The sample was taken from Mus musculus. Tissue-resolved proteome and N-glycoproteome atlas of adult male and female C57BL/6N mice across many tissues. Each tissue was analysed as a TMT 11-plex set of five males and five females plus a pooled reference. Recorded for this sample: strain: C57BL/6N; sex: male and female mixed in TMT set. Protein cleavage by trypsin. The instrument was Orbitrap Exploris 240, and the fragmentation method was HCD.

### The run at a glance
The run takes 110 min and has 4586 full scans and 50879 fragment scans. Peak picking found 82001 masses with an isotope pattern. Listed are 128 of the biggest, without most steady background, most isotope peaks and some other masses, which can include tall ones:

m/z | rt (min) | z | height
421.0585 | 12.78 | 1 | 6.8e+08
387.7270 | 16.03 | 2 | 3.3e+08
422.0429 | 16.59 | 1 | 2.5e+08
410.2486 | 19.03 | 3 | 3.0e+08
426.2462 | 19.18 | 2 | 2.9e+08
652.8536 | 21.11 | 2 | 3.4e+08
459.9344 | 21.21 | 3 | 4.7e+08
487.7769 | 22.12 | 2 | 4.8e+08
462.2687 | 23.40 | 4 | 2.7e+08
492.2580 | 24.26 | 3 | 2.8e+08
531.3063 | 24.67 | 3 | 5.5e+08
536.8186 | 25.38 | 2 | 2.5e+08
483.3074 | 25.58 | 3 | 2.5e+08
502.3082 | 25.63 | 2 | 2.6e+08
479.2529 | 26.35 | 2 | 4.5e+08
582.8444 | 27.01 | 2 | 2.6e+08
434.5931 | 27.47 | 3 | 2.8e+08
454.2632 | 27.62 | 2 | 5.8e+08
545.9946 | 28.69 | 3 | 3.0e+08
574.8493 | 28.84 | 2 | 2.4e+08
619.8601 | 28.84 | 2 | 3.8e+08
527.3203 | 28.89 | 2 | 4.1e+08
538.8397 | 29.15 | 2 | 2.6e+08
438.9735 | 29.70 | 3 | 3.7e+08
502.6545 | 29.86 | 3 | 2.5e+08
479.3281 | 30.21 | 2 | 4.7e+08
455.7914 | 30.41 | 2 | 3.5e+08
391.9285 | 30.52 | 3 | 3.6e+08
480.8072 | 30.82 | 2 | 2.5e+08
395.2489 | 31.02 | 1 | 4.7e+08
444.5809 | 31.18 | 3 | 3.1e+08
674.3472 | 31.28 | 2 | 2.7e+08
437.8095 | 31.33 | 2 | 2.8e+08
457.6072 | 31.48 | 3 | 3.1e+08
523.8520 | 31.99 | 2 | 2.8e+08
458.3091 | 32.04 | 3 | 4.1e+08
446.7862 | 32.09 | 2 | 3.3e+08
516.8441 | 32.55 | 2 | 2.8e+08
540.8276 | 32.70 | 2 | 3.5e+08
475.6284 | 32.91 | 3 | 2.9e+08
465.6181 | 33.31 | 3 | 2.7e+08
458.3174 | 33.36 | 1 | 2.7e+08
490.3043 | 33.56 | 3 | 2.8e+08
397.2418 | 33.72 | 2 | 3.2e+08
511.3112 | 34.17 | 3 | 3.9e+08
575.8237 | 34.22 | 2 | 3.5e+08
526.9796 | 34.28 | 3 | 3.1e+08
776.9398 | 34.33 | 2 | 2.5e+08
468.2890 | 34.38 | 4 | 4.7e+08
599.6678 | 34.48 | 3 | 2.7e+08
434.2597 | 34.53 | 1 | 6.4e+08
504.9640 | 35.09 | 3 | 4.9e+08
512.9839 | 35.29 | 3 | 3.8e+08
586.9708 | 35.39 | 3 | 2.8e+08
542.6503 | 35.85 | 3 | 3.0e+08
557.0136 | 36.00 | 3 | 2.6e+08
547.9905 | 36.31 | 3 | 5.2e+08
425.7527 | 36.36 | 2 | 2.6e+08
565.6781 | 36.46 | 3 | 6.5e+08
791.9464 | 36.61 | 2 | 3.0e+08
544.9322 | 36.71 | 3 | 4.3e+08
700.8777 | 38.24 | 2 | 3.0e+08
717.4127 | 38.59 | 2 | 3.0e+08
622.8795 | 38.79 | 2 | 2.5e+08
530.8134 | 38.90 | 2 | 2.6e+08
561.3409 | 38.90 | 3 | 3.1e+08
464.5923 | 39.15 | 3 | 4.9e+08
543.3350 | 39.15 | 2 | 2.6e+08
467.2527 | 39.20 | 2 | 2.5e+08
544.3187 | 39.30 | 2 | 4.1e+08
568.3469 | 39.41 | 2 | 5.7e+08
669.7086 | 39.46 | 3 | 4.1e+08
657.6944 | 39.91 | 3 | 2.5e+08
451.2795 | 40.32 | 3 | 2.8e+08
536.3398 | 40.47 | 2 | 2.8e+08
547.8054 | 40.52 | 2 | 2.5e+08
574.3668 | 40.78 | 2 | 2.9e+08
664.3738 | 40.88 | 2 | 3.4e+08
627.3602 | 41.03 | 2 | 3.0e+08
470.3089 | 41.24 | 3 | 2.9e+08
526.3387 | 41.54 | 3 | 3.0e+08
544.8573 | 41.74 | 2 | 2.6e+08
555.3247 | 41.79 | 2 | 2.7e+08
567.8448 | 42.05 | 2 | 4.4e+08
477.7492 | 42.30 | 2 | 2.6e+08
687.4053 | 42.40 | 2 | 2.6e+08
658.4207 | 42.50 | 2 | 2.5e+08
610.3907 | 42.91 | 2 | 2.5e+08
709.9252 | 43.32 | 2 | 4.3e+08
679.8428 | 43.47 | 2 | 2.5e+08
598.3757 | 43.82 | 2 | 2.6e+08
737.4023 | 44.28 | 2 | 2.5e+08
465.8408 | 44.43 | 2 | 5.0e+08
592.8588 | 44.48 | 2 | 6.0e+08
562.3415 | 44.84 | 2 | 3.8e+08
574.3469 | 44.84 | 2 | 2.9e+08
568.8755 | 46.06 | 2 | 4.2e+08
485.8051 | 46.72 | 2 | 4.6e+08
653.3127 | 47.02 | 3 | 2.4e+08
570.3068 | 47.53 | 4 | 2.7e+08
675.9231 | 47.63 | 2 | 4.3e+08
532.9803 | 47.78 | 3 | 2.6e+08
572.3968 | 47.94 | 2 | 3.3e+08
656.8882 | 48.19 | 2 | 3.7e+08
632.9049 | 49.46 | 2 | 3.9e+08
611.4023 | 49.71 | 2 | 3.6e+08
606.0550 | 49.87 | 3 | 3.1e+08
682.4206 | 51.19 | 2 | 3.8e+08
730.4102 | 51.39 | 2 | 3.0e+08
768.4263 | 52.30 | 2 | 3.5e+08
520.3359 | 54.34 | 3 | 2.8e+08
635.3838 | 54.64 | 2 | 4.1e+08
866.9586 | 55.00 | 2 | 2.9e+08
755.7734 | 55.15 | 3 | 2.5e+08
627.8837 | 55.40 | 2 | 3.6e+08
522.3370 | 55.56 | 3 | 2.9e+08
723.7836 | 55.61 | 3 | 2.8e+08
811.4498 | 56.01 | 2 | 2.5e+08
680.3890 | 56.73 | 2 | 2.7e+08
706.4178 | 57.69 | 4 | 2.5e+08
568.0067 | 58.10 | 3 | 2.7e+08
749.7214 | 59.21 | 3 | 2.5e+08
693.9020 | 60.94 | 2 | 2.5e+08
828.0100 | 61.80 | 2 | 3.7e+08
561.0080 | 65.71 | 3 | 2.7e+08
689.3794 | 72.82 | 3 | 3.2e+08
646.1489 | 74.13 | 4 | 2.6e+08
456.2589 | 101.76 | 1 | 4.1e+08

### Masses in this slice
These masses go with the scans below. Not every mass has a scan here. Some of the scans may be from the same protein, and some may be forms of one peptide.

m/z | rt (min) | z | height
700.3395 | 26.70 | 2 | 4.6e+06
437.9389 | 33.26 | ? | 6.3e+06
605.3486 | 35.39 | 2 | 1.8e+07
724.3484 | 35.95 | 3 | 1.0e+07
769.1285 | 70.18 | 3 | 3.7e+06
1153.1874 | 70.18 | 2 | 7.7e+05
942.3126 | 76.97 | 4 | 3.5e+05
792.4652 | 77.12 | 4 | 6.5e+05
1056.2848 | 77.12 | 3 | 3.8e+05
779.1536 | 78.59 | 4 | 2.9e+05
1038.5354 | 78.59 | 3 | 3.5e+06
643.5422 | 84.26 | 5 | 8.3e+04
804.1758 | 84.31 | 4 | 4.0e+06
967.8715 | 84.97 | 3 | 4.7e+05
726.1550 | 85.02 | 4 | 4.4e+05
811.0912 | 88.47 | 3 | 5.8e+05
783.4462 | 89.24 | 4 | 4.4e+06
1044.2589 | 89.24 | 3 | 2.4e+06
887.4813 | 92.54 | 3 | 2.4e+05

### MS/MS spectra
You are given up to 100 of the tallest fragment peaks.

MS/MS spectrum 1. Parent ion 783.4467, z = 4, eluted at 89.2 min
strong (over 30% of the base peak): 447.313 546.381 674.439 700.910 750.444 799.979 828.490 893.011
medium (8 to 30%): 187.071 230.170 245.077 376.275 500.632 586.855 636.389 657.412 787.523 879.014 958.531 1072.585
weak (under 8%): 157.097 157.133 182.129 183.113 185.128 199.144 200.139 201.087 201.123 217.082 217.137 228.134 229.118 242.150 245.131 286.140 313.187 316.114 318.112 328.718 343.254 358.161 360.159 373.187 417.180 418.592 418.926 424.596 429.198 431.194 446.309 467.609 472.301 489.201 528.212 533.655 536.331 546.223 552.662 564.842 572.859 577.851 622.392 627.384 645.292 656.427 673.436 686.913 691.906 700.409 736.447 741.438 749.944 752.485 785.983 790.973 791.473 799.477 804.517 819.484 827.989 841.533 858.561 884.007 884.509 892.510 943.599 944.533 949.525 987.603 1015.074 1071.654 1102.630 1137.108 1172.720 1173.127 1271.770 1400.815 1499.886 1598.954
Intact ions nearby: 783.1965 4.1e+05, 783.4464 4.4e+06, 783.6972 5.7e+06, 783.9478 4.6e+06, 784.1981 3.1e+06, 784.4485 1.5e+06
Proposed peptide: (tmt)-LK(tmt)NEGATVEVVGEMLDEAIQVAK(tmt) [0.99]
From: L-serine dehydratase/L-threonine deaminase (Sds, Q8VBT2)
Explained peaks: internal VG 157.097, internal AI-CO 157.133, internal TV-H2O 183.113, internal AI 185.128, internal EG 187.071, internal VV 199.144, internal QV-CO 200.139, internal EA 201.087, internal TV 201.123, internal DE-CO 217.082, internal ML-CO 217.137, internal QV 228.134, internal VE 229.118, whole tag 230.170, internal IQ 242.150, internal DE 245.077, internal ML 245.131, internal VGE 286.140, internal AIQ 313.187, internal DEA 316.114, internal GEM 318.112, b1 343.254, internal LDE 358.161, internal MLD 360.159, y1 376.275, internal VGEM 417.180, internal LDEA 429.198, internal GEML 431.194, y2 447.313, b4 2+ 472.301, internal EMLD 489.201, b6 2+ 536.331, y3 546.381, b7-H2O 2+ 577.851, b7 2+ 586.855, b8-H2O 2+ 627.384, b8 2+ 636.389, y4-H2O 656.427, y4-NH3 657.412, y4 674.439, b9-H2O 2+ 691.906, b9 2+ 700.910, b10-H2O 2+ 741.438, b10 2+ 750.444, y5 787.523, b11-H2O 2+ 790.973, b11-NH3 2+ 791.473, b11 2+ 799.979, b12-H2O 2+ 819.484, b12 2+ 828.490, y6-NH3 841.533, y6 858.561, b13-H2O 2+ 884.007, b13-H2O 2+ isotope 884.509, b13 2+ 893.011, b4 943.599, b14-H2O 2+ 949.525, b14 2+ 958.531, y7 987.603, b15 2+ 1015.074, b6 1071.654, b16 2+ 1072.585, y8 1102.630, b17 2+ 1137.108, b8 1271.770, b9 1400.815, b10 1499.886, b11 1598.954

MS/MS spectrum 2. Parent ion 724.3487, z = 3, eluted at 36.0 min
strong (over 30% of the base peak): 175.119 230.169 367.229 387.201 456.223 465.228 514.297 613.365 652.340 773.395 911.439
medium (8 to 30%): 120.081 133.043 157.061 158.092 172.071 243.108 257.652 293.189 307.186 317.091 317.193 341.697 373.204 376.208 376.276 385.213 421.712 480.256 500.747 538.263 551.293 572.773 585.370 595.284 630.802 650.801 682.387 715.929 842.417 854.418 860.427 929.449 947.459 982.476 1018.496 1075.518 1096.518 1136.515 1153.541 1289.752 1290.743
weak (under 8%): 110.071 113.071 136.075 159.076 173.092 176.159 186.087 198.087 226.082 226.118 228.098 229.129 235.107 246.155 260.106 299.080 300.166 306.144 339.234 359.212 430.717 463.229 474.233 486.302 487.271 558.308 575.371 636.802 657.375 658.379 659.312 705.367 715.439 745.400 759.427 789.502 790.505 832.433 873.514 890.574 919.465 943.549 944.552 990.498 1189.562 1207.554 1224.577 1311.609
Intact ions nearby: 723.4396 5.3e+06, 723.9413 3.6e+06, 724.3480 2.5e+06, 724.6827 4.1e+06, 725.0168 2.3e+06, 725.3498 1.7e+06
Proposed peptide: (tmt)-HFVC(cam)SSAGNAGMATAYAAR [0.99]
From: L-serine dehydratase/L-threonine deaminase (Sds, Q8VBT2)
Explained peaks: immonium H 110.071, immonium F 120.081, immonium C(cam) 133.043, immonium Y 136.075, y1-NH3 158.092, internal SA 159.076, internal GN 172.071, internal AT 173.092, y1 175.119, internal NA 186.087, y2-NH3 229.129, whole tag 230.169, internal AY 235.107, internal AGN 243.108, y2 246.155, b2 2+ 257.652, internal VC(cam) 260.106, y3-NH3 300.166, internal AYA 306.144, b3 2+ 307.186, y3 317.193, a1 339.234, b1 367.229, b4 2+ 387.201, b5-H2O 2+ 421.712, b5 2+ 430.717, y9 2+ 456.223, y4-NH3 463.229, b6-H2O 2+ 465.228, b6 2+ 474.233, y4 480.256, a2 486.302, b7-H2O 2+ 500.747, b2 514.297, b8 2+ 538.263, y5 551.293, a3 585.370, b9 2+ 595.284, b3 613.365, b10 2+ 630.802, b11-NH3 2+ 650.801, y6 652.340, b11 2+ 659.312, y7-H2O 705.367, a4 745.400, b4 773.395, a5 832.433, b5-H2O 842.417, y8 854.418, b5 860.427, y9 911.439, a6 919.465, b6-H2O 929.449, b6 947.459, y10 982.476, a7 990.498, b7 1018.496, b8 1075.518, y11 1096.518, y12-NH3 1136.515, y12 1153.541, b9 1189.562, y13-NH3 1207.554, y13 1224.577, y14 1311.609
Probable co-eluting peptide: (tmt)-EQAVTLAQK(tmt)/2 at m/z 723.44, with y1 376.276, b2 487.271, b3 558.308, y3 575.371, b4 657.375, y5 789.502

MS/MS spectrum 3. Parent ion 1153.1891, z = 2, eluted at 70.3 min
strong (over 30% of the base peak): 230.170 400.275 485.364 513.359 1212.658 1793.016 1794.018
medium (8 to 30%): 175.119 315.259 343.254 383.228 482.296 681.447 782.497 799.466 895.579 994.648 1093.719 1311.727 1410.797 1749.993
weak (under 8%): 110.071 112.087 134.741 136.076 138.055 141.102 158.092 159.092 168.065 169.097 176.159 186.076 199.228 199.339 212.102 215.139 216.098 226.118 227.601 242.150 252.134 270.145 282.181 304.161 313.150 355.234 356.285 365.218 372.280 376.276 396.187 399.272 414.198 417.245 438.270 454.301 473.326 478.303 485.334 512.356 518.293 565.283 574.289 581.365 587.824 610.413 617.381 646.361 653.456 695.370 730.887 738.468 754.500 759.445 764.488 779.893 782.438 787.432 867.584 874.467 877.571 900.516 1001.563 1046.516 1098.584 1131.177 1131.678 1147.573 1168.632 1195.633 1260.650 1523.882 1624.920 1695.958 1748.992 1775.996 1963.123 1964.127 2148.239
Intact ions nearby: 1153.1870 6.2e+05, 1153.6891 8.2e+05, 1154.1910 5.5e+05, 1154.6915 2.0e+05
Proposed peptide: (tmt)-LGIPATIVVPNTTPALTIER [0.99]
From: L-serine dehydratase/L-threonine deaminase (Sds, Q8VBT2)
Explained peaks: immonium R-NH3 112.087, internal PA-CO 141.102, y1-NH3 158.092, internal PA 169.097, y1 175.119, internal PN 212.102, internal TI 215.139, internal NT 216.098, whole tag 230.170, internal PAT-H2O 252.134, internal PAT 270.145, internal IPA 282.181, y2 304.161, internal PNT 313.150, a1 315.259, b1 343.254, a2 372.280, internal IPAT 383.228, b2 400.275, internal PNTT 414.198, y3 417.245, internal PATIV 482.296, a3 485.364, b3 513.359, y4 518.293, internal PATIVV 581.365, b4 610.413, a5 653.456, b5 681.447, a6 754.500, b6-H2O 764.488, y7-NH3 782.438, b6 782.497, y7 799.466, a7 867.584, b7-H2O 877.571, b7 895.579, y8 900.516, b8 994.648, y9 1001.563, b9 1093.719, y10-NH3 1098.584, y11-NH3 1195.633, y11 1212.658, y12 1311.727, y13 1410.797, y14 1523.882, y15 1624.920, y16 1695.958, y17-NH3 1775.996, y17 1793.016, y17 isotope 1794.018, y19 1963.123, y19 isotope 1964.127

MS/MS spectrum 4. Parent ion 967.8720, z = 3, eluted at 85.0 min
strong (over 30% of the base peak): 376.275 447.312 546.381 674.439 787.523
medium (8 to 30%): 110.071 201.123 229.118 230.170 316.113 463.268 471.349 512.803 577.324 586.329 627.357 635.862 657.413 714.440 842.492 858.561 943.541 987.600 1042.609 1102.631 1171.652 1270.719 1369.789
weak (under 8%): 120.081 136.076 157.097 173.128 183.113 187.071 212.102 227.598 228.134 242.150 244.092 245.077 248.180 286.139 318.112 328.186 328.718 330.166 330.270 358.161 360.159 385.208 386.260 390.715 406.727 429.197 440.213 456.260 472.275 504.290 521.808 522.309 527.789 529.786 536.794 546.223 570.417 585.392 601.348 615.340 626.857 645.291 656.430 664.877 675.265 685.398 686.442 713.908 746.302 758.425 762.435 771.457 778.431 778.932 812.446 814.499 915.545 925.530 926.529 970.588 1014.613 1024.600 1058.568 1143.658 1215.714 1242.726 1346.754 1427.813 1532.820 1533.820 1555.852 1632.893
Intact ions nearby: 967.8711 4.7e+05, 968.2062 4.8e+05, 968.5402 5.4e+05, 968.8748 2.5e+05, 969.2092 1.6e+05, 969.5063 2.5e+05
Against scan 1, the neutral mass is about 229.16 Da lighter. The peaks in common include scan 1's y1, y2, y3, y4, y5, y6, y7 and y8. Shifted by that mass, divided by the ion's charge: scan 1's b4 to 714.440, b6 to 842.492, b7 2+ to 472.275, b8 to 1042.609, b8 2+ to 521.808.
Proposed peptide: LK(tmt)NEGATVEVVGEMLDEAIQVAK(tmt) [0.99]
From: L-serine dehydratase/L-threonine deaminase (Sds, Q8VBT2)
Explained peaks: internal VG 157.097, internal TV-CO 173.128, internal TV-H2O 183.113, internal EG 187.071, internal TV 201.123, internal QV 228.134, internal VE 229.118, whole tag 230.170, internal IQ 242.150, internal NE 244.092, internal DE 245.077, internal VGE 286.139, internal DEA 316.113, internal GEM 318.112, internal VEV 328.186, internal TVE 330.166, internal LDE 358.161, internal MLD 360.159, y1 376.275, internal EVVG 385.208, internal LDEA 429.197, y2 447.312, b7-H2O 2+ 463.268, b2 471.349, b7 2+ 472.275, b8-H2O 2+ 512.803, b8 2+ 521.808, b8 2+ isotope 522.309, y3 546.381, b9-H2O 2+ 577.324, b3 585.392, b9 2+ 586.329, internal K(tmt)NE 601.348, b10-H2O 2+ 626.857, b10 2+ 635.862, y4-H2O 656.430, y4-NH3 657.413, y10-H2O 2+ 664.877, y4 674.439, b11 2+ 685.398, a4 686.442, b12 2+ 713.908, b4 714.440, b5 771.457, b13 2+ 778.431, b13 2+ isotope 778.932, y5 787.523, a6 814.499, b6 842.492, y6 858.561, a7 915.545, b7-H2O 925.530, b7-H2O isotope 926.529, b7 943.541, y7 987.600, a8 1014.613, b8-H2O 1024.600, b8 1042.609, y8 1102.631, a9 1143.658, b9 1171.652, y9 1215.714, a10 1242.726, b10 1270.719, y10 1346.754, b11 1369.789, y12 1532.820, y12 isotope 1533.820, b13 1555.852

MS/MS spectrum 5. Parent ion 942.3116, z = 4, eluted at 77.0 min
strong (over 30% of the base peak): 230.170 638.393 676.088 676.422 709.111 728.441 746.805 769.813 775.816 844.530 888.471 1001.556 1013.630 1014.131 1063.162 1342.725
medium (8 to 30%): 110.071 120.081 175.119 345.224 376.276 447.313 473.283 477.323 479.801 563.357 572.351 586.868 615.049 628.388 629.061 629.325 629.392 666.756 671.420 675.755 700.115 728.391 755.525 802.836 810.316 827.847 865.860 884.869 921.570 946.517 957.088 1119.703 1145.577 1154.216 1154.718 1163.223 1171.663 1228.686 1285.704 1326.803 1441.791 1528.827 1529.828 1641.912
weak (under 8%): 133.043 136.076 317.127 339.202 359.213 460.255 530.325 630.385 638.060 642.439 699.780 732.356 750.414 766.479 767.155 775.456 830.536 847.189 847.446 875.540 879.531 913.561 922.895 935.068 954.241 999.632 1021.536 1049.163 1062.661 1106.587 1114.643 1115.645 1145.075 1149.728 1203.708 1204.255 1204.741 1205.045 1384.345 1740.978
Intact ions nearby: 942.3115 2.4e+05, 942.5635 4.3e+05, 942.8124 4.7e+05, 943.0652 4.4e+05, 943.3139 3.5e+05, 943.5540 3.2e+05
Proposed peptide: (tmt)-ELK(tmt)ETLSAK(tmt)PGAIVLSVGGGGLLC(cam)GVVQGLR [0.99]
From: L-serine dehydratase/L-threonine deaminase (Sds, Q8VBT2)
Explained peaks: immonium C(cam) 133.043, y1 175.119, whole tag 230.170, internal C(cam)GV 317.127, internal PGAI 339.202, y3 345.224, b1 359.213, y4 473.283, b4 2+ 479.801, b5 2+ 530.325, b9 3+ 563.357, y5 572.351, b6 2+ 586.868, b7 2+ 630.385, b12 3+ 638.393, y6 671.420, b13 3+ 676.088, b13 3+ isotope 676.422, b14 3+ 709.111, y7 728.441, b15 3+ 746.805, b16 3+ 775.816, b18 3+ 827.847, b9 2+ 844.530, b20 3+ 865.860, b21 3+ 884.869, y8 888.471, b11 2+ 921.570, b12 2+ 957.088, y9 1001.556, b13 2+ 1013.630, b13 2+ isotope 1014.131, b14 2+ 1063.162, y10 1114.643, y10 isotope 1115.645, b15 2+ 1119.703, b16-H2O 2+ 1154.216, b6-H2O 1154.718, b16 2+ 1163.223, y11 1171.663, y12 1228.686, y13 1285.704, b21 2+ 1326.803, y14 1342.725, y15 1441.791, y16 1528.827, y16 isotope 1529.828, y17 1641.912, y18 1740.978
Probable co-eluting peptide: (tmt)-FDHVPLATPNGDILIQDLSFEVR/3 at m/z 942.51, with b3 629.325, b4 728.391, y6 750.414, y9 1106.587

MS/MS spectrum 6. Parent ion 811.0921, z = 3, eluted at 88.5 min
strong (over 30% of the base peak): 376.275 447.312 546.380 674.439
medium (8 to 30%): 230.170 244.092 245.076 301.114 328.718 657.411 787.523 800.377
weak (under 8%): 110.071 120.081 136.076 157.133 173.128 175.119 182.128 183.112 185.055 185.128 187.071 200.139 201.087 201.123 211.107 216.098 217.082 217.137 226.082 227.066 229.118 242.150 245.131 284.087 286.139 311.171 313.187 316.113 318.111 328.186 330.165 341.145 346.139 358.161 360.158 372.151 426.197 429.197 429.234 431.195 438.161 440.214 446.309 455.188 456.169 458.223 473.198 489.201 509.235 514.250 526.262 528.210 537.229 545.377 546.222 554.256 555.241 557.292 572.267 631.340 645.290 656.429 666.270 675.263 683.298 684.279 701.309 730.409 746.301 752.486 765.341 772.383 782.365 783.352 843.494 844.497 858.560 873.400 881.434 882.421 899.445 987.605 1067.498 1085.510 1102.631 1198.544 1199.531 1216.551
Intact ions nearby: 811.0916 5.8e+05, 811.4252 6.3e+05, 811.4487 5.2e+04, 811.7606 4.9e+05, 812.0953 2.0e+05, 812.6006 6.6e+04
Relative to scan 4, the neutral mass is about 470.34 Da lighter. Recurring here: that scan's y1, y2, y3, y4, y5, y6, y7 and y8. Moved by the same mass: that scan's b5 to 301.114 (b3 here), b6 to 372.151 (b4 here), b7 to 473.198 (b5 here), b8 to 572.267 (b6 here), b9 to 701.309 (b7 here).
Proposed peptide: NEGATVEVVGEMLDEAIQVAK(tmt) [0.99]
From: L-serine dehydratase/L-threonine deaminase (Sds, Q8VBT2)
Explained peaks: internal AI-CO 157.133, internal TV-CO 173.128, internal TV-H2O 183.112, internal AI 185.128, internal EG 187.071, internal EA 201.087, internal TV 201.123, internal VE-H2O 211.107, a2 216.098, internal DE-CO 217.082, internal ML-CO 217.137, b2-H2O 226.082, b2-NH3 227.066, internal VE 229.118, whole tag 230.170, internal IQ 242.150, b2 244.092, internal DE 245.076, internal ML 245.131, b3-NH3 284.087, internal VGE 286.139, b3 301.114, internal AIQ 313.187, internal DEA 316.113, internal GEM 318.111, internal VEV 328.186, internal TVE 330.165, internal LDE 358.161, internal MLD 360.158, b4 372.151, y1 376.275, internal LDEA 429.197, internal TVEV 429.234, internal GEML 431.195, y2 447.312, b5-H2O 455.188, b5-NH3 456.169, b5 473.198, internal EMLD 489.201, y3 546.380, b6-H2O 554.256, b6-NH3 555.241, b6 572.267, y4-H2O 656.429, y4-NH3 657.411, y4 674.439, b7-H2O 683.298, b7-NH3 684.279, b7 701.309, a8 772.383, b8-H2O 782.365, b8-NH3 783.352, y5 787.523, b8 800.377, y6 858.560, b9-H2O 881.434, b9-NH3 882.421, b9 899.445, y7 987.605, b11-H2O 1067.498, b11 1085.510, y8 1102.631, b12-H2O 1198.544, b12-NH3 1199.531, b12 1216.551

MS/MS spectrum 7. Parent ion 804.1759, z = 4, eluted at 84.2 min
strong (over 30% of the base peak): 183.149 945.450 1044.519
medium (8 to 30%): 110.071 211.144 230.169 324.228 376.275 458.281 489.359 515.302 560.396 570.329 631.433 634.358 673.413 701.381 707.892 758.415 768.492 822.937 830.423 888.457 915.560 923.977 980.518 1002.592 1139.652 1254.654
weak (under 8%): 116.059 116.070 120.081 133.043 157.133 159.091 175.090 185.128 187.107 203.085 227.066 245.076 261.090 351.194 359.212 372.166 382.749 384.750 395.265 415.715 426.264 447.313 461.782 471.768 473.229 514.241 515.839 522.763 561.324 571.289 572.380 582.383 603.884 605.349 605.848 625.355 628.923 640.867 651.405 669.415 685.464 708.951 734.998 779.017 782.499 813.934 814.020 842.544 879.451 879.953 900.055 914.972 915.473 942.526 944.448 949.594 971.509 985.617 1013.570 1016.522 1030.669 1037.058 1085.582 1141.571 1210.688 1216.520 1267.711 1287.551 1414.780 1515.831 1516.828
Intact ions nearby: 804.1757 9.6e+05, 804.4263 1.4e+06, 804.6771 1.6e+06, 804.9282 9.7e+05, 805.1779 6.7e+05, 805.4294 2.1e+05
Proposed peptide: (tmt)-EVGWEDVPIIAMETFGAHSFHAAIK(tmt) [0.99]
From: L-serine dehydratase/L-threonine deaminase (Sds, Q8VBT2)
Explained peaks: immonium H 110.071, immonium F 120.081, internal IA-CO 157.133, immonium W 159.091, internal AM-CO 175.090, internal PI-CO 183.149, internal IA 185.128, internal AM 203.085, internal PI 211.144, internal ED-H2O 227.066, whole tag 230.169, internal ED 245.076, internal ME 261.090, internal PII 324.228, b1 359.212, internal HSF 372.166, y1 376.275, y5 2+ 384.750, internal PIIA 395.265, b2 458.281, y2 489.359, b3 515.302, y3 560.396, y8-H2O 2+ 561.324, y8 2+ 570.329, y9 2+ 605.848, y10-H2O 2+ 625.355, y4 631.433, y10 2+ 634.358, b4 701.381, y11 2+ 707.892, y12 2+ 758.415, y5 768.492, y13-H2O 2+ 813.934, y13 2+ 822.937, b5 830.423, y14-H2O 2+ 879.451, y14-H2O 2+ isotope 879.953, y14 2+ 888.457, y15-H2O 2+ 914.972, y15-H2O 2+ isotope 915.473, y6 915.560, y15 2+ 923.977, b6 945.450, y16-H2O 2+ 971.509, y16 2+ 980.518, y7 1002.592, a7 1016.522, y17 2+ 1037.058, b7 1044.519, y18 2+ 1085.582, y8 1139.652, b8 1141.571, y9 1210.688, b9 1254.654, y10 1267.711, y11 1414.780, y12 1515.831, y12 isotope 1516.828

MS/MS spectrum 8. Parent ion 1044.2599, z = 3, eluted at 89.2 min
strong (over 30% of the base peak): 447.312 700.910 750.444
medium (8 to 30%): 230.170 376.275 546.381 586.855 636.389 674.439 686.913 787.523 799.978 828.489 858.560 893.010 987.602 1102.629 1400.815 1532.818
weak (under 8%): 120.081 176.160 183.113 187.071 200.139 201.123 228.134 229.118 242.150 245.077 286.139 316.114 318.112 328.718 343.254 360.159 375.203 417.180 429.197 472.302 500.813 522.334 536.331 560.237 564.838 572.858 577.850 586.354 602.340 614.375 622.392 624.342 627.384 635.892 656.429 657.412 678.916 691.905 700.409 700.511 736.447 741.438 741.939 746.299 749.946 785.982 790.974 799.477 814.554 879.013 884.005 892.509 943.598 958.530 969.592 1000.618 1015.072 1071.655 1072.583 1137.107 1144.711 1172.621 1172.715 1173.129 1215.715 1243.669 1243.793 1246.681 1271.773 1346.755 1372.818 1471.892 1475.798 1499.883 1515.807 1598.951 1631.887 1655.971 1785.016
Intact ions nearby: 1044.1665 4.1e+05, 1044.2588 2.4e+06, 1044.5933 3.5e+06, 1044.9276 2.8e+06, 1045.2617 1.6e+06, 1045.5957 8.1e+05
The same neutral mass as scan 1, in a different charge state and at about the same time. The peaks in common include that scan's y1, y2, y3, y4, y5, y6, y7 and y8.
Proposed peptide: (tmt)-LK(tmt)NEGATVEVVGEMLDEAIQVAK(tmt) [0.99]
From: L-serine dehydratase/L-threonine deaminase (Sds, Q8VBT2)
Explained peaks: internal TV-H2O 183.113, internal EG 187.071, internal QV-CO 200.139, internal TV 201.123, internal QV 228.134, internal VE 229.118, whole tag 230.170, internal IQ 242.150, internal DE 245.077, internal VGE 286.139, internal DEA 316.114, internal GEM 318.112, b1 343.254, internal MLD 360.159, y1 376.275, internal VGEM 417.180, internal LDEA 429.197, y2 447.312, b4 2+ 472.302, b5 2+ 500.813, b6 2+ 536.331, y3 546.381, b7-H2O 2+ 577.850, b7 2+ 586.855, b8-H2O 2+ 627.384, b8 2+ 636.389, y4-H2O 656.429, y4-NH3 657.412, y4 674.439, b9-H2O 2+ 691.905, b2 700.511, b9 2+ 700.910, b10-H2O 2+ 741.438, b10-H2O 2+ isotope 741.939, b10 2+ 750.444, y5 787.523, b11-H2O 2+ 790.974, b11 2+ 799.978, b3 814.554, b12 2+ 828.489, y6 858.560, b13-H2O 2+ 884.005, b13 2+ 893.010, b4 943.598, b14 2+ 958.530, y7-H2O 969.592, y7 987.602, b5 1000.618, b15 2+ 1015.072, b6 1071.655, b16 2+ 1072.583, y8 1102.629, b17 2+ 1137.107, b18 2+ 1172.621, b18 2+ isotope 1173.129, y9 1215.715, b8 1271.773, y10 1346.755, a9 1372.818, b9 1400.815, a10 1471.892, y11 1475.798, b10 1499.883, y12 1532.818, b11 1598.951, y13 1631.887, b12 1655.971, b13 1785.016

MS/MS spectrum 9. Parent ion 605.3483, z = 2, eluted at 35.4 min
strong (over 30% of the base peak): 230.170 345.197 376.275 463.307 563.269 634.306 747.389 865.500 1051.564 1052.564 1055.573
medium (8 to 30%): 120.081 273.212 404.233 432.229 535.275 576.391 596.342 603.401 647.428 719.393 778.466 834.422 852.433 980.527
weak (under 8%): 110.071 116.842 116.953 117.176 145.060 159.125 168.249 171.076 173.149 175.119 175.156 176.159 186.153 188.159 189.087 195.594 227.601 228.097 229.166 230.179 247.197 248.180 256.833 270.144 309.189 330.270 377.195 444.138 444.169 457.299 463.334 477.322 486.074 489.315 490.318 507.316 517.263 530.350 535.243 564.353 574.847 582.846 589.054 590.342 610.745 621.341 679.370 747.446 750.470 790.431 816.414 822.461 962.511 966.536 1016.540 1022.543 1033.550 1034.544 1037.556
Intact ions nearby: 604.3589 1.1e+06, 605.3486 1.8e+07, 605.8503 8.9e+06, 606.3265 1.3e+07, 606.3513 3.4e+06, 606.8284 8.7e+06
Proposed peptide: (tmt)-DSMALSK(tmt) [0.99]
From: L-serine dehydratase/L-threonine deaminase (Sds, Q8VBT2)
Explained peaks: whole tag 230.170, b1 345.197, y1 376.275, a2 404.233, b2 432.229, y2 463.307, a3 535.275, b3 563.269, y3 576.391, parent-H2O 2+ 596.342, b4 634.306, y4 647.428, a5 719.393, b5 747.389, y5 778.466, b6-H2O 816.414, b6 834.422, y6 865.500

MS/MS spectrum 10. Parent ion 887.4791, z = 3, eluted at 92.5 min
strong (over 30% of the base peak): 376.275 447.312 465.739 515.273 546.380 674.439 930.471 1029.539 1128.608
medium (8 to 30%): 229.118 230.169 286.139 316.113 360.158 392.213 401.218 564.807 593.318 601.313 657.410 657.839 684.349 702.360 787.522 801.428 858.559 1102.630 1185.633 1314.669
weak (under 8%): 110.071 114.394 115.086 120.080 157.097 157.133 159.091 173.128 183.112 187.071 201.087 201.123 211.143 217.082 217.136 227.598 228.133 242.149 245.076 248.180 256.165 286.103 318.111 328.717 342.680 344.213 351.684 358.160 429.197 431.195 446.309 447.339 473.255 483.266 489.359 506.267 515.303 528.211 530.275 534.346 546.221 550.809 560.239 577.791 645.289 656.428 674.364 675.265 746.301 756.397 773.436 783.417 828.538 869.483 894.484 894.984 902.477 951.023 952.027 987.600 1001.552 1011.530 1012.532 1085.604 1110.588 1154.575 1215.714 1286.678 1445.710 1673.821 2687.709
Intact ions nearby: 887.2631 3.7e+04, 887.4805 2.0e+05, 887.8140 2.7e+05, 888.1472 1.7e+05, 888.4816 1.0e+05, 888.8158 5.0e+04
Compared with scan 6, this peptide measures about 229.16 Da heavier. Recurring here: that scan's y1, y2, y3, y4, y5, y6, y7 and y8. Moved by the same mass: that scan's b2 to 473.255, b3 to 530.275, b4 to 601.313, b5 to 702.360, b6 to 801.428.
Proposed peptide: (tmt)-NEGATVEVVGEMLDEAIQVAK(tmt) [0.99]
From: L-serine dehydratase/L-threonine deaminase (Sds, Q8VBT2)
Explained peaks: internal VG 157.097, internal TV-CO 173.128, internal TV-H2O 183.112, internal EG 187.071, internal EA 201.087, internal TV 201.123, internal DE-CO 217.082, internal QV 228.133, internal VE 229.118, whole tag 230.169, internal IQ 242.149, internal DE 245.076, internal VVG 256.165, internal VGE 286.139, internal DEA 316.113, internal GEM 318.111, b1 344.213, internal LDE 358.160, internal MLD 360.158, y1 376.275, internal LDEA 429.197, internal GEML 431.195, y2 447.312, b2 473.255, b3 530.275, y3 546.380, b4 601.313, y4-H2O 656.428, y4-NH3 657.410, a5 674.364, y4 674.439, b5-H2O 684.349, b5 702.360, a6 773.436, b6-H2O 783.417, y5 787.522, b6 801.428, y6 858.559, a7 902.477, b7 930.471, y7 987.600, b8-H2O 1011.530, b8-H2O isotope 1012.532, b8 1029.539, y8-NH3 1085.604, y8 1102.630, b9-H2O 1110.588, b9 1128.608, b10 1185.633, y9 1215.714, a11 1286.678, b11 1314.669, b12 1445.710, b14 1673.821

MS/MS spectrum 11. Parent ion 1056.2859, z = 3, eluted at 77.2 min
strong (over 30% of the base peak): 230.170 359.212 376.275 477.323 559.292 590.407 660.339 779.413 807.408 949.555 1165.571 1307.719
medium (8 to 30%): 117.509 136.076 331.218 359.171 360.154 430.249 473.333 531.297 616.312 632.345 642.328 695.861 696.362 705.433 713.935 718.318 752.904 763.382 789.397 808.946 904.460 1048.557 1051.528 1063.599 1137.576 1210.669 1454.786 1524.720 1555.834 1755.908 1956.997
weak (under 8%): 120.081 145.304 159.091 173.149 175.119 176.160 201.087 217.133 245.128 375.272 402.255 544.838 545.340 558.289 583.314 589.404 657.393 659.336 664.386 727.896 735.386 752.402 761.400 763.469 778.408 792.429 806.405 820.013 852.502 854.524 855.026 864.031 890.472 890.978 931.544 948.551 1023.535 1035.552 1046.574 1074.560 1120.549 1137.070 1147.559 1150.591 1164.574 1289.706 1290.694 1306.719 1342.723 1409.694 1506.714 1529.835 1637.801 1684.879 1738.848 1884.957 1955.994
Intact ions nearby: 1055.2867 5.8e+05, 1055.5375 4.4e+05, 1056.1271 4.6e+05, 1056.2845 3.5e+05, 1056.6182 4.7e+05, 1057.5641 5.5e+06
Against scan 5, this peptide measures about 599.38 Da lighter. Recurring here: that scan's b1, y1 and y14. Moved by the same mass, divided by the ion's charge: that scan's b9 2+ to 544.838 (b6 2+ here), b12 2+ to 657.393 (b9 2+ here), b13 2+ to 713.935 (b10 2+ here), b14 2+ to 763.469 (b11 2+ here), b15 2+ to 820.013 (b12 2+ here).
Proposed peptide: (tmt)-ETLSAK(tmt)PGAIVLSVGGGGLLC(cam)GVVQGLR [0.90]
From: L-serine dehydratase/L-threonine deaminase (Sds, Q8VBT2)
Explained peaks: y1 175.119, whole tag 230.170, a1 331.218, b1 359.212, b6 2+ 544.838, b6 2+ isotope 545.340, b9 2+ 657.393, b10 2+ 713.935, b11 2+ 763.469, b12 2+ 820.013, b13-H2O 2+ 854.524, b13-H2O 2+ isotope 855.026, y14 1342.723

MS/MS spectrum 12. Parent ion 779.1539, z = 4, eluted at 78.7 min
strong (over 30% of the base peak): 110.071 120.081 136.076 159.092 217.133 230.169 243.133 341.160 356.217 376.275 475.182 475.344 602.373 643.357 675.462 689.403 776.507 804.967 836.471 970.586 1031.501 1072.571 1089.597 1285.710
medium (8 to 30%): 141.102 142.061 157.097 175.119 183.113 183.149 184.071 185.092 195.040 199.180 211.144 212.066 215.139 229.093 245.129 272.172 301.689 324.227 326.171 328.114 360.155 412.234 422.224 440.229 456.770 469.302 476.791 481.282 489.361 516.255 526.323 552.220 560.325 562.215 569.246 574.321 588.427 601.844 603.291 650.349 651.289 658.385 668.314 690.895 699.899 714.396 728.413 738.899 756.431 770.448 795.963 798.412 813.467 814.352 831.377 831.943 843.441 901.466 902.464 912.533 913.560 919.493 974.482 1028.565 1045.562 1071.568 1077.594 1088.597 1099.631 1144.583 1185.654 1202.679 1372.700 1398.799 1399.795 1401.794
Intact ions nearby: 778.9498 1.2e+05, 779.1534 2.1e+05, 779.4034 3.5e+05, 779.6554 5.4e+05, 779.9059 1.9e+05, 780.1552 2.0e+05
Proposed peptide: NNPGWVYISPFDDPLIWEGHTSLVK(tmt) [0.99]
From: L-serine dehydratase/L-threonine deaminase (Sds, Q8VBT2)
Explained peaks: immonium H 110.071, immonium F 120.081, immonium Y 136.076, internal SP-CO 157.097, immonium W 159.092, internal PL-CO 183.149, internal SP 185.092, internal PL 211.144, b2-NH3 212.066, internal PF-CO 217.133, b2 229.093, whole tag 230.169, internal PF 245.129, internal PLI 324.227, internal DPL 326.171, internal DDP 328.114, internal PGW 341.160, internal PFD 360.155, y1 376.275, internal PGWV 440.229, internal PFDD 475.182, y2 475.344, y7-H2O 2+ 476.791, b5-NH3 552.220, b5 569.246, y3 588.427, internal PGWVY 603.291, y9 2+ 643.357, b6-NH3 651.289, b6 668.314, y4 675.462, y10-H2O 2+ 690.895, y10 2+ 699.899, y5 776.507, y12-H2O 2+ 795.963, y12 2+ 804.967, b7-NH3 814.352, b7 831.377, y6 913.560, y7 970.586, b9 1031.501, y8 1099.631, y9 1285.710, y10 1398.799, y10 isotope 1399.795

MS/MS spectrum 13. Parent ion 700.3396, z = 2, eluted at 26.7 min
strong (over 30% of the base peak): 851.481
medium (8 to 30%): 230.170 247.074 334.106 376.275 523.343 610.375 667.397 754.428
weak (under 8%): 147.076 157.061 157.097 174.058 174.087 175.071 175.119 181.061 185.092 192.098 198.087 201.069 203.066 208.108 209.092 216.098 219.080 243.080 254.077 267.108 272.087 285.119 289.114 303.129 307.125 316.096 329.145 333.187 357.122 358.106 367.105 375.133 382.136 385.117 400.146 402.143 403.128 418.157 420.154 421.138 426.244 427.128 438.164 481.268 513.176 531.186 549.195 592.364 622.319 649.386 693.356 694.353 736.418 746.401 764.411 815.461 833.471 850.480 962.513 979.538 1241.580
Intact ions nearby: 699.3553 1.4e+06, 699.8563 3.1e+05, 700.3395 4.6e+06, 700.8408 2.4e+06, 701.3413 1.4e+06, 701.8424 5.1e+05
Proposed peptide: MDSSQPSGSFK(tmt) [0.99]
From: L-serine dehydratase/L-threonine deaminase (Sds, Q8VBT2)
Explained peaks: internal SS-CO 147.076, internal SS-H2O 157.061, internal PS-CO 157.097, internal SS 175.071, internal PS 185.092, internal SQ-H2O 198.087, internal DS 203.066, internal SQ 216.098, a2 219.080, whole tag 230.170, b2 247.074, internal SSQ-H2O 285.119, internal SSQ 303.129, b3-H2O 316.096, internal PSGS 329.145, b3 334.106, y1 376.275, b4-H2O 403.128, internal DSSQ 418.157, b4 421.138, y6 2+ 426.244, y7-H2O 2+ 481.268, y2 523.343, b5-H2O 531.186, b5 549.195, y3-H2O 592.364, y3 610.375, y4-H2O 649.386, y4 667.397, y5-H2O 736.418, y5 754.428, y6-H2O 833.471, y6 851.481, y7-NH3 962.513, y7 979.538

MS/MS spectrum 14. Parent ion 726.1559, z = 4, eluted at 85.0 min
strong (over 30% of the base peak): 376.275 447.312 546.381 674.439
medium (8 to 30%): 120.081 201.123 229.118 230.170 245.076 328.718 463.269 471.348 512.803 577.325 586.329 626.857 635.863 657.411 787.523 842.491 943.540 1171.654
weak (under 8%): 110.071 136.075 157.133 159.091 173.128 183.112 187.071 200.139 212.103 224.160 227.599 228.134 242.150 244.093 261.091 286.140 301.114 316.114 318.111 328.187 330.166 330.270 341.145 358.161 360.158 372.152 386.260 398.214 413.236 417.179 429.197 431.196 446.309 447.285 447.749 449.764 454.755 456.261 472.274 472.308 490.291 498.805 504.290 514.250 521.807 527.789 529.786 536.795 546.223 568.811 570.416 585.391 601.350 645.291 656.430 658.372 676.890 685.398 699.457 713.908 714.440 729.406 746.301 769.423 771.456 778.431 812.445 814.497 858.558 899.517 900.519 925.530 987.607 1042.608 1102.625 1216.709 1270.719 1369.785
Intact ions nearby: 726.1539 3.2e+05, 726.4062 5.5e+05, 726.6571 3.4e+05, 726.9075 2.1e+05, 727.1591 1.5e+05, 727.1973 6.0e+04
The same neutral mass as scan 4, in a different charge state and at about the same time. Shared peaks include that scan's y1, y2, y3, y4, y5, y6, y7 and y8.
Proposed peptide: LK(tmt)NEGATVEVVGEMLDEAIQVAK(tmt) [0.99]
From: L-serine dehydratase/L-threonine deaminase (Sds, Q8VBT2)
Explained peaks: internal TV-CO 173.128, internal TV-H2O 183.112, internal EG 187.071, internal QV-CO 200.139, internal TV 201.123, y2 2+ 224.160, internal QV 228.134, internal VE 229.118, whole tag 230.170, internal IQ 242.150, internal NE 244.093, internal DE 245.076, internal EM 261.091, internal VGE 286.140, internal NEG 301.114, internal DEA 316.114, internal GEM 318.111, internal VEV 328.187, internal TVE 330.166, internal LDE 358.161, internal MLD 360.158, internal NEGA 372.152, y1 376.275, b6-NH3 2+ 413.236, internal VGEM 417.179, internal LDEA 429.197, internal GEML 431.196, y2 447.312, b7-H2O 2+ 463.269, b2 471.348, b7 2+ 472.274, internal K(tmt)N 472.308, b8-H2O 2+ 512.803, b8 2+ 521.807, y3 546.381, b9-H2O 2+ 577.325, b3 585.391, b9 2+ 586.329, internal K(tmt)NE 601.350, b10-H2O 2+ 626.857, b10 2+ 635.863, y4-H2O 656.430, y4-NH3 657.411, internal K(tmt)NEG 658.372, y4 674.439, b11-NH3 2+ 676.890, b11 2+ 685.398, b12 2+ 713.908, b4 714.440, b13-H2O 2+ 769.423, b5 771.456, b13 2+ 778.431, y5 787.523, a6 814.497, b6 842.491, y6 858.558, b7-H2O 925.530, b7 943.540, y7 987.607, b8 1042.608, y8 1102.625, b9 1171.654, b10 1270.719, b11 1369.785

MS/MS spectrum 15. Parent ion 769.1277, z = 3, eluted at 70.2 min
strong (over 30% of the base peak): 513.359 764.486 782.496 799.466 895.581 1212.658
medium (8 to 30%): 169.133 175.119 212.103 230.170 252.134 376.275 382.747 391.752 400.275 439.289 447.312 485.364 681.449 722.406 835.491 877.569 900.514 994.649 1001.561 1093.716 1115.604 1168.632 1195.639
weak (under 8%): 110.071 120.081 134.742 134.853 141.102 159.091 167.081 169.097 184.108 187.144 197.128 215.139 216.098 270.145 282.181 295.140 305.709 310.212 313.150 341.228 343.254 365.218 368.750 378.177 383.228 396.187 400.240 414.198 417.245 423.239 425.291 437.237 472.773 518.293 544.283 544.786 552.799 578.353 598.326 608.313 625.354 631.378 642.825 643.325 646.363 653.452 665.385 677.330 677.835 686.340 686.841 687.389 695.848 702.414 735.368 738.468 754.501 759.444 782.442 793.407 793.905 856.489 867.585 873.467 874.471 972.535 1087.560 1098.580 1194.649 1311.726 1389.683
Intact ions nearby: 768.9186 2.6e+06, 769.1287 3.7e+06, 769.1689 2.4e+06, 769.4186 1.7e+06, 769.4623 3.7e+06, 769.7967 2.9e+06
The same neutral mass as scan 3, in a different charge state and at about the same time. Recurring here: scan 3's y1, y3, y4, y7, y8, y9, y11 and y12.
Proposed peptide: (tmt)-LGIPATIVVPNTTPALTIER [0.99]
From: L-serine dehydratase/L-threonine deaminase (Sds, Q8VBT2)
Explained peaks: internal PA-CO 141.102, internal PA 169.097, internal VP-CO 169.133, y1 175.119, internal PN-CO 184.108, internal TI-CO 187.144, internal VP 197.128, internal PN 212.103, internal TI 215.139, internal NT 216.098, whole tag 230.170, internal PAT-H2O 252.134, internal PAT 270.145, internal IPA 282.181, internal PNT-H2O 295.140, internal PNT 313.150, b1 343.254, internal IPAT 383.228, y7 2+ 400.240, b2 400.275, internal PNTT 414.198, y3 417.245, a3 485.364, b3 513.359, y4 518.293, internal PALTIE 625.354, y5 631.378, a5 653.452, b5 681.449, y6 702.414, a6 754.501, b6-H2O 764.486, y7-NH3 782.442, b6 782.496, y7 799.466, a7 867.585, b7-H2O 877.569, b7 895.581, y8 900.514, b8 994.649, y9 1001.561, b9 1093.716, y10-NH3 1098.580, y10 1115.604, y11-H2O 1194.649, y11-NH3 1195.639, y11 1212.658, y12 1311.726

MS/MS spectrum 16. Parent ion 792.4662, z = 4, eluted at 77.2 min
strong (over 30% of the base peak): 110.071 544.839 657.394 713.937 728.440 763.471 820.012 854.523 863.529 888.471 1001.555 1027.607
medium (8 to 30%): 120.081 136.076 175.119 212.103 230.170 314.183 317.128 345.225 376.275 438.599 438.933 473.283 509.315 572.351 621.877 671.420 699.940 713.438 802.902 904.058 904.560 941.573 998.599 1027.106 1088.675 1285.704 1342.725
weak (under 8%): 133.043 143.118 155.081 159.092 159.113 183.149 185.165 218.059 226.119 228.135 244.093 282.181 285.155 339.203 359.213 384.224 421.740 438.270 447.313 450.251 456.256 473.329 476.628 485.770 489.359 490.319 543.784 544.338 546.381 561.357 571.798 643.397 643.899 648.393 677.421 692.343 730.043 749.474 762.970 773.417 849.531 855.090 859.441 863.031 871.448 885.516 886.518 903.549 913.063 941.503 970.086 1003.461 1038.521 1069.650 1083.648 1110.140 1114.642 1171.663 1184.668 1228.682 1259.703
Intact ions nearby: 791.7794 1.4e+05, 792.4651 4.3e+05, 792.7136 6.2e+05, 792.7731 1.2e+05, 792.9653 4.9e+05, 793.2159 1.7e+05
The same neutral mass as scan 11, in a different charge state and at about the same time. The peaks in common include scan 11's b1, b6 2+, b9 2+, b10 2+, b11 2+, b12 2+, y1 and y14.
Proposed peptide: (tmt)-ETLSAK(tmt)PGAIVLSVGGGGLLC(cam)GVVQGLR [0.99]
From: L-serine dehydratase/L-threonine deaminase (Sds, Q8VBT2)
Explained peaks: immonium C(cam) 133.043, internal PG 155.081, y1 175.119, internal C(cam)G 218.059, internal PGA 226.119, internal VQ 228.135, whole tag 230.170, internal VQG 285.155, internal C(cam)GV 317.128, internal PGAI 339.203, y3 345.225, b1 359.213, internal GVVQ 384.224, internal PGAIV 438.270, y4-NH3 456.256, y4 473.283, b6 2+ 544.839, y5 572.351, b8 2+ 621.877, b9-H2O 2+ 648.393, b9 2+ 657.394, y6 671.420, b10 2+ 713.937, y7 728.440, b11 2+ 763.471, b12 2+ 820.012, b13-H2O 2+ 854.523, b13 2+ 863.529, y8-NH3 871.448, y8 888.471, b14-H2O 2+ 904.058, b14-H2O 2+ isotope 904.560, b14 2+ 913.063, b15 2+ 941.573, b16 2+ 970.086, b17 2+ 998.599, y9 1001.555, b18 2+ 1027.106, b18 2+ isotope 1027.607, b19 2+ 1083.648, b6 1088.675, y10 1114.642, y11 1171.663, y12 1228.682, y13 1285.704, y14 1342.725

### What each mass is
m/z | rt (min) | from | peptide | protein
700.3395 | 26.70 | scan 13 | MDSSQPSGSFK(tmt) | Sds
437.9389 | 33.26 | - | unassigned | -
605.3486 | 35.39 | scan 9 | (tmt)-DSMALSK(tmt) | Sds
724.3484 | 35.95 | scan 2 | (tmt)-HFVC(cam)SSAGNAGMATAYAAR | Sds
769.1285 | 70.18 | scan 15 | (tmt)-LGIPATIVVPNTTPALTIER | Sds
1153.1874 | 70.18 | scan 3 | (tmt)-LGIPATIVVPNTTPALTIER | Sds
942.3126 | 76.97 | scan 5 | (tmt)-ELK(tmt)ETLSAK(tmt)PGAIVLSVGGGGLLC(cam)GVVQGLR | Sds
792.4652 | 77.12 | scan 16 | (tmt)-ETLSAK(tmt)PGAIVLSVGGGGLLC(cam)GVVQGLR | Sds
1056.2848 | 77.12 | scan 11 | (tmt)-ETLSAK(tmt)PGAIVLSVGGGGLLC(cam)GVVQGLR | Sds
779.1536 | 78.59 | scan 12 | NNPGWVYISPFDDPLIWEGHTSLVK(tmt) | Sds
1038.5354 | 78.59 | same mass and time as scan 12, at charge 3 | NNPGWVYISPFDDPLIWEGHTSLVK(tmt) | Sds
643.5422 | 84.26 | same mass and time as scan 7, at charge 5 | (tmt)-EVGWEDVPIIAMETFGAHSFHAAIK(tmt) | Sds
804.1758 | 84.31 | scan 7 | (tmt)-EVGWEDVPIIAMETFGAHSFHAAIK(tmt) | Sds
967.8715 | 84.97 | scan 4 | LK(tmt)NEGATVEVVGEMLDEAIQVAK(tmt) | Sds
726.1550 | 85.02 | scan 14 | LK(tmt)NEGATVEVVGEMLDEAIQVAK(tmt) | Sds
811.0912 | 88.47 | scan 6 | NEGATVEVVGEMLDEAIQVAK(tmt) | Sds
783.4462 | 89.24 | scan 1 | (tmt)-LK(tmt)NEGATVEVVGEMLDEAIQVAK(tmt) | Sds
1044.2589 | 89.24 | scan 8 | (tmt)-LK(tmt)NEGATVEVVGEMLDEAIQVAK(tmt) | Sds
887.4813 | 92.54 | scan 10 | (tmt)-NEGATVEVVGEMLDEAIQVAK(tmt) | Sds

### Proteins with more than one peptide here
- Scans 1, 2, 3, 4, 5, 6, 7, 8, 9, 10, 11, 12, 13, 14, 15 and 16: 10 peptides of L-serine dehydratase/L-threonine deaminase (Sds, Q8VBT2). These scans cover residues 15-21, 31-41, 59-77, 79-121 and 126-206 of its 327 residues.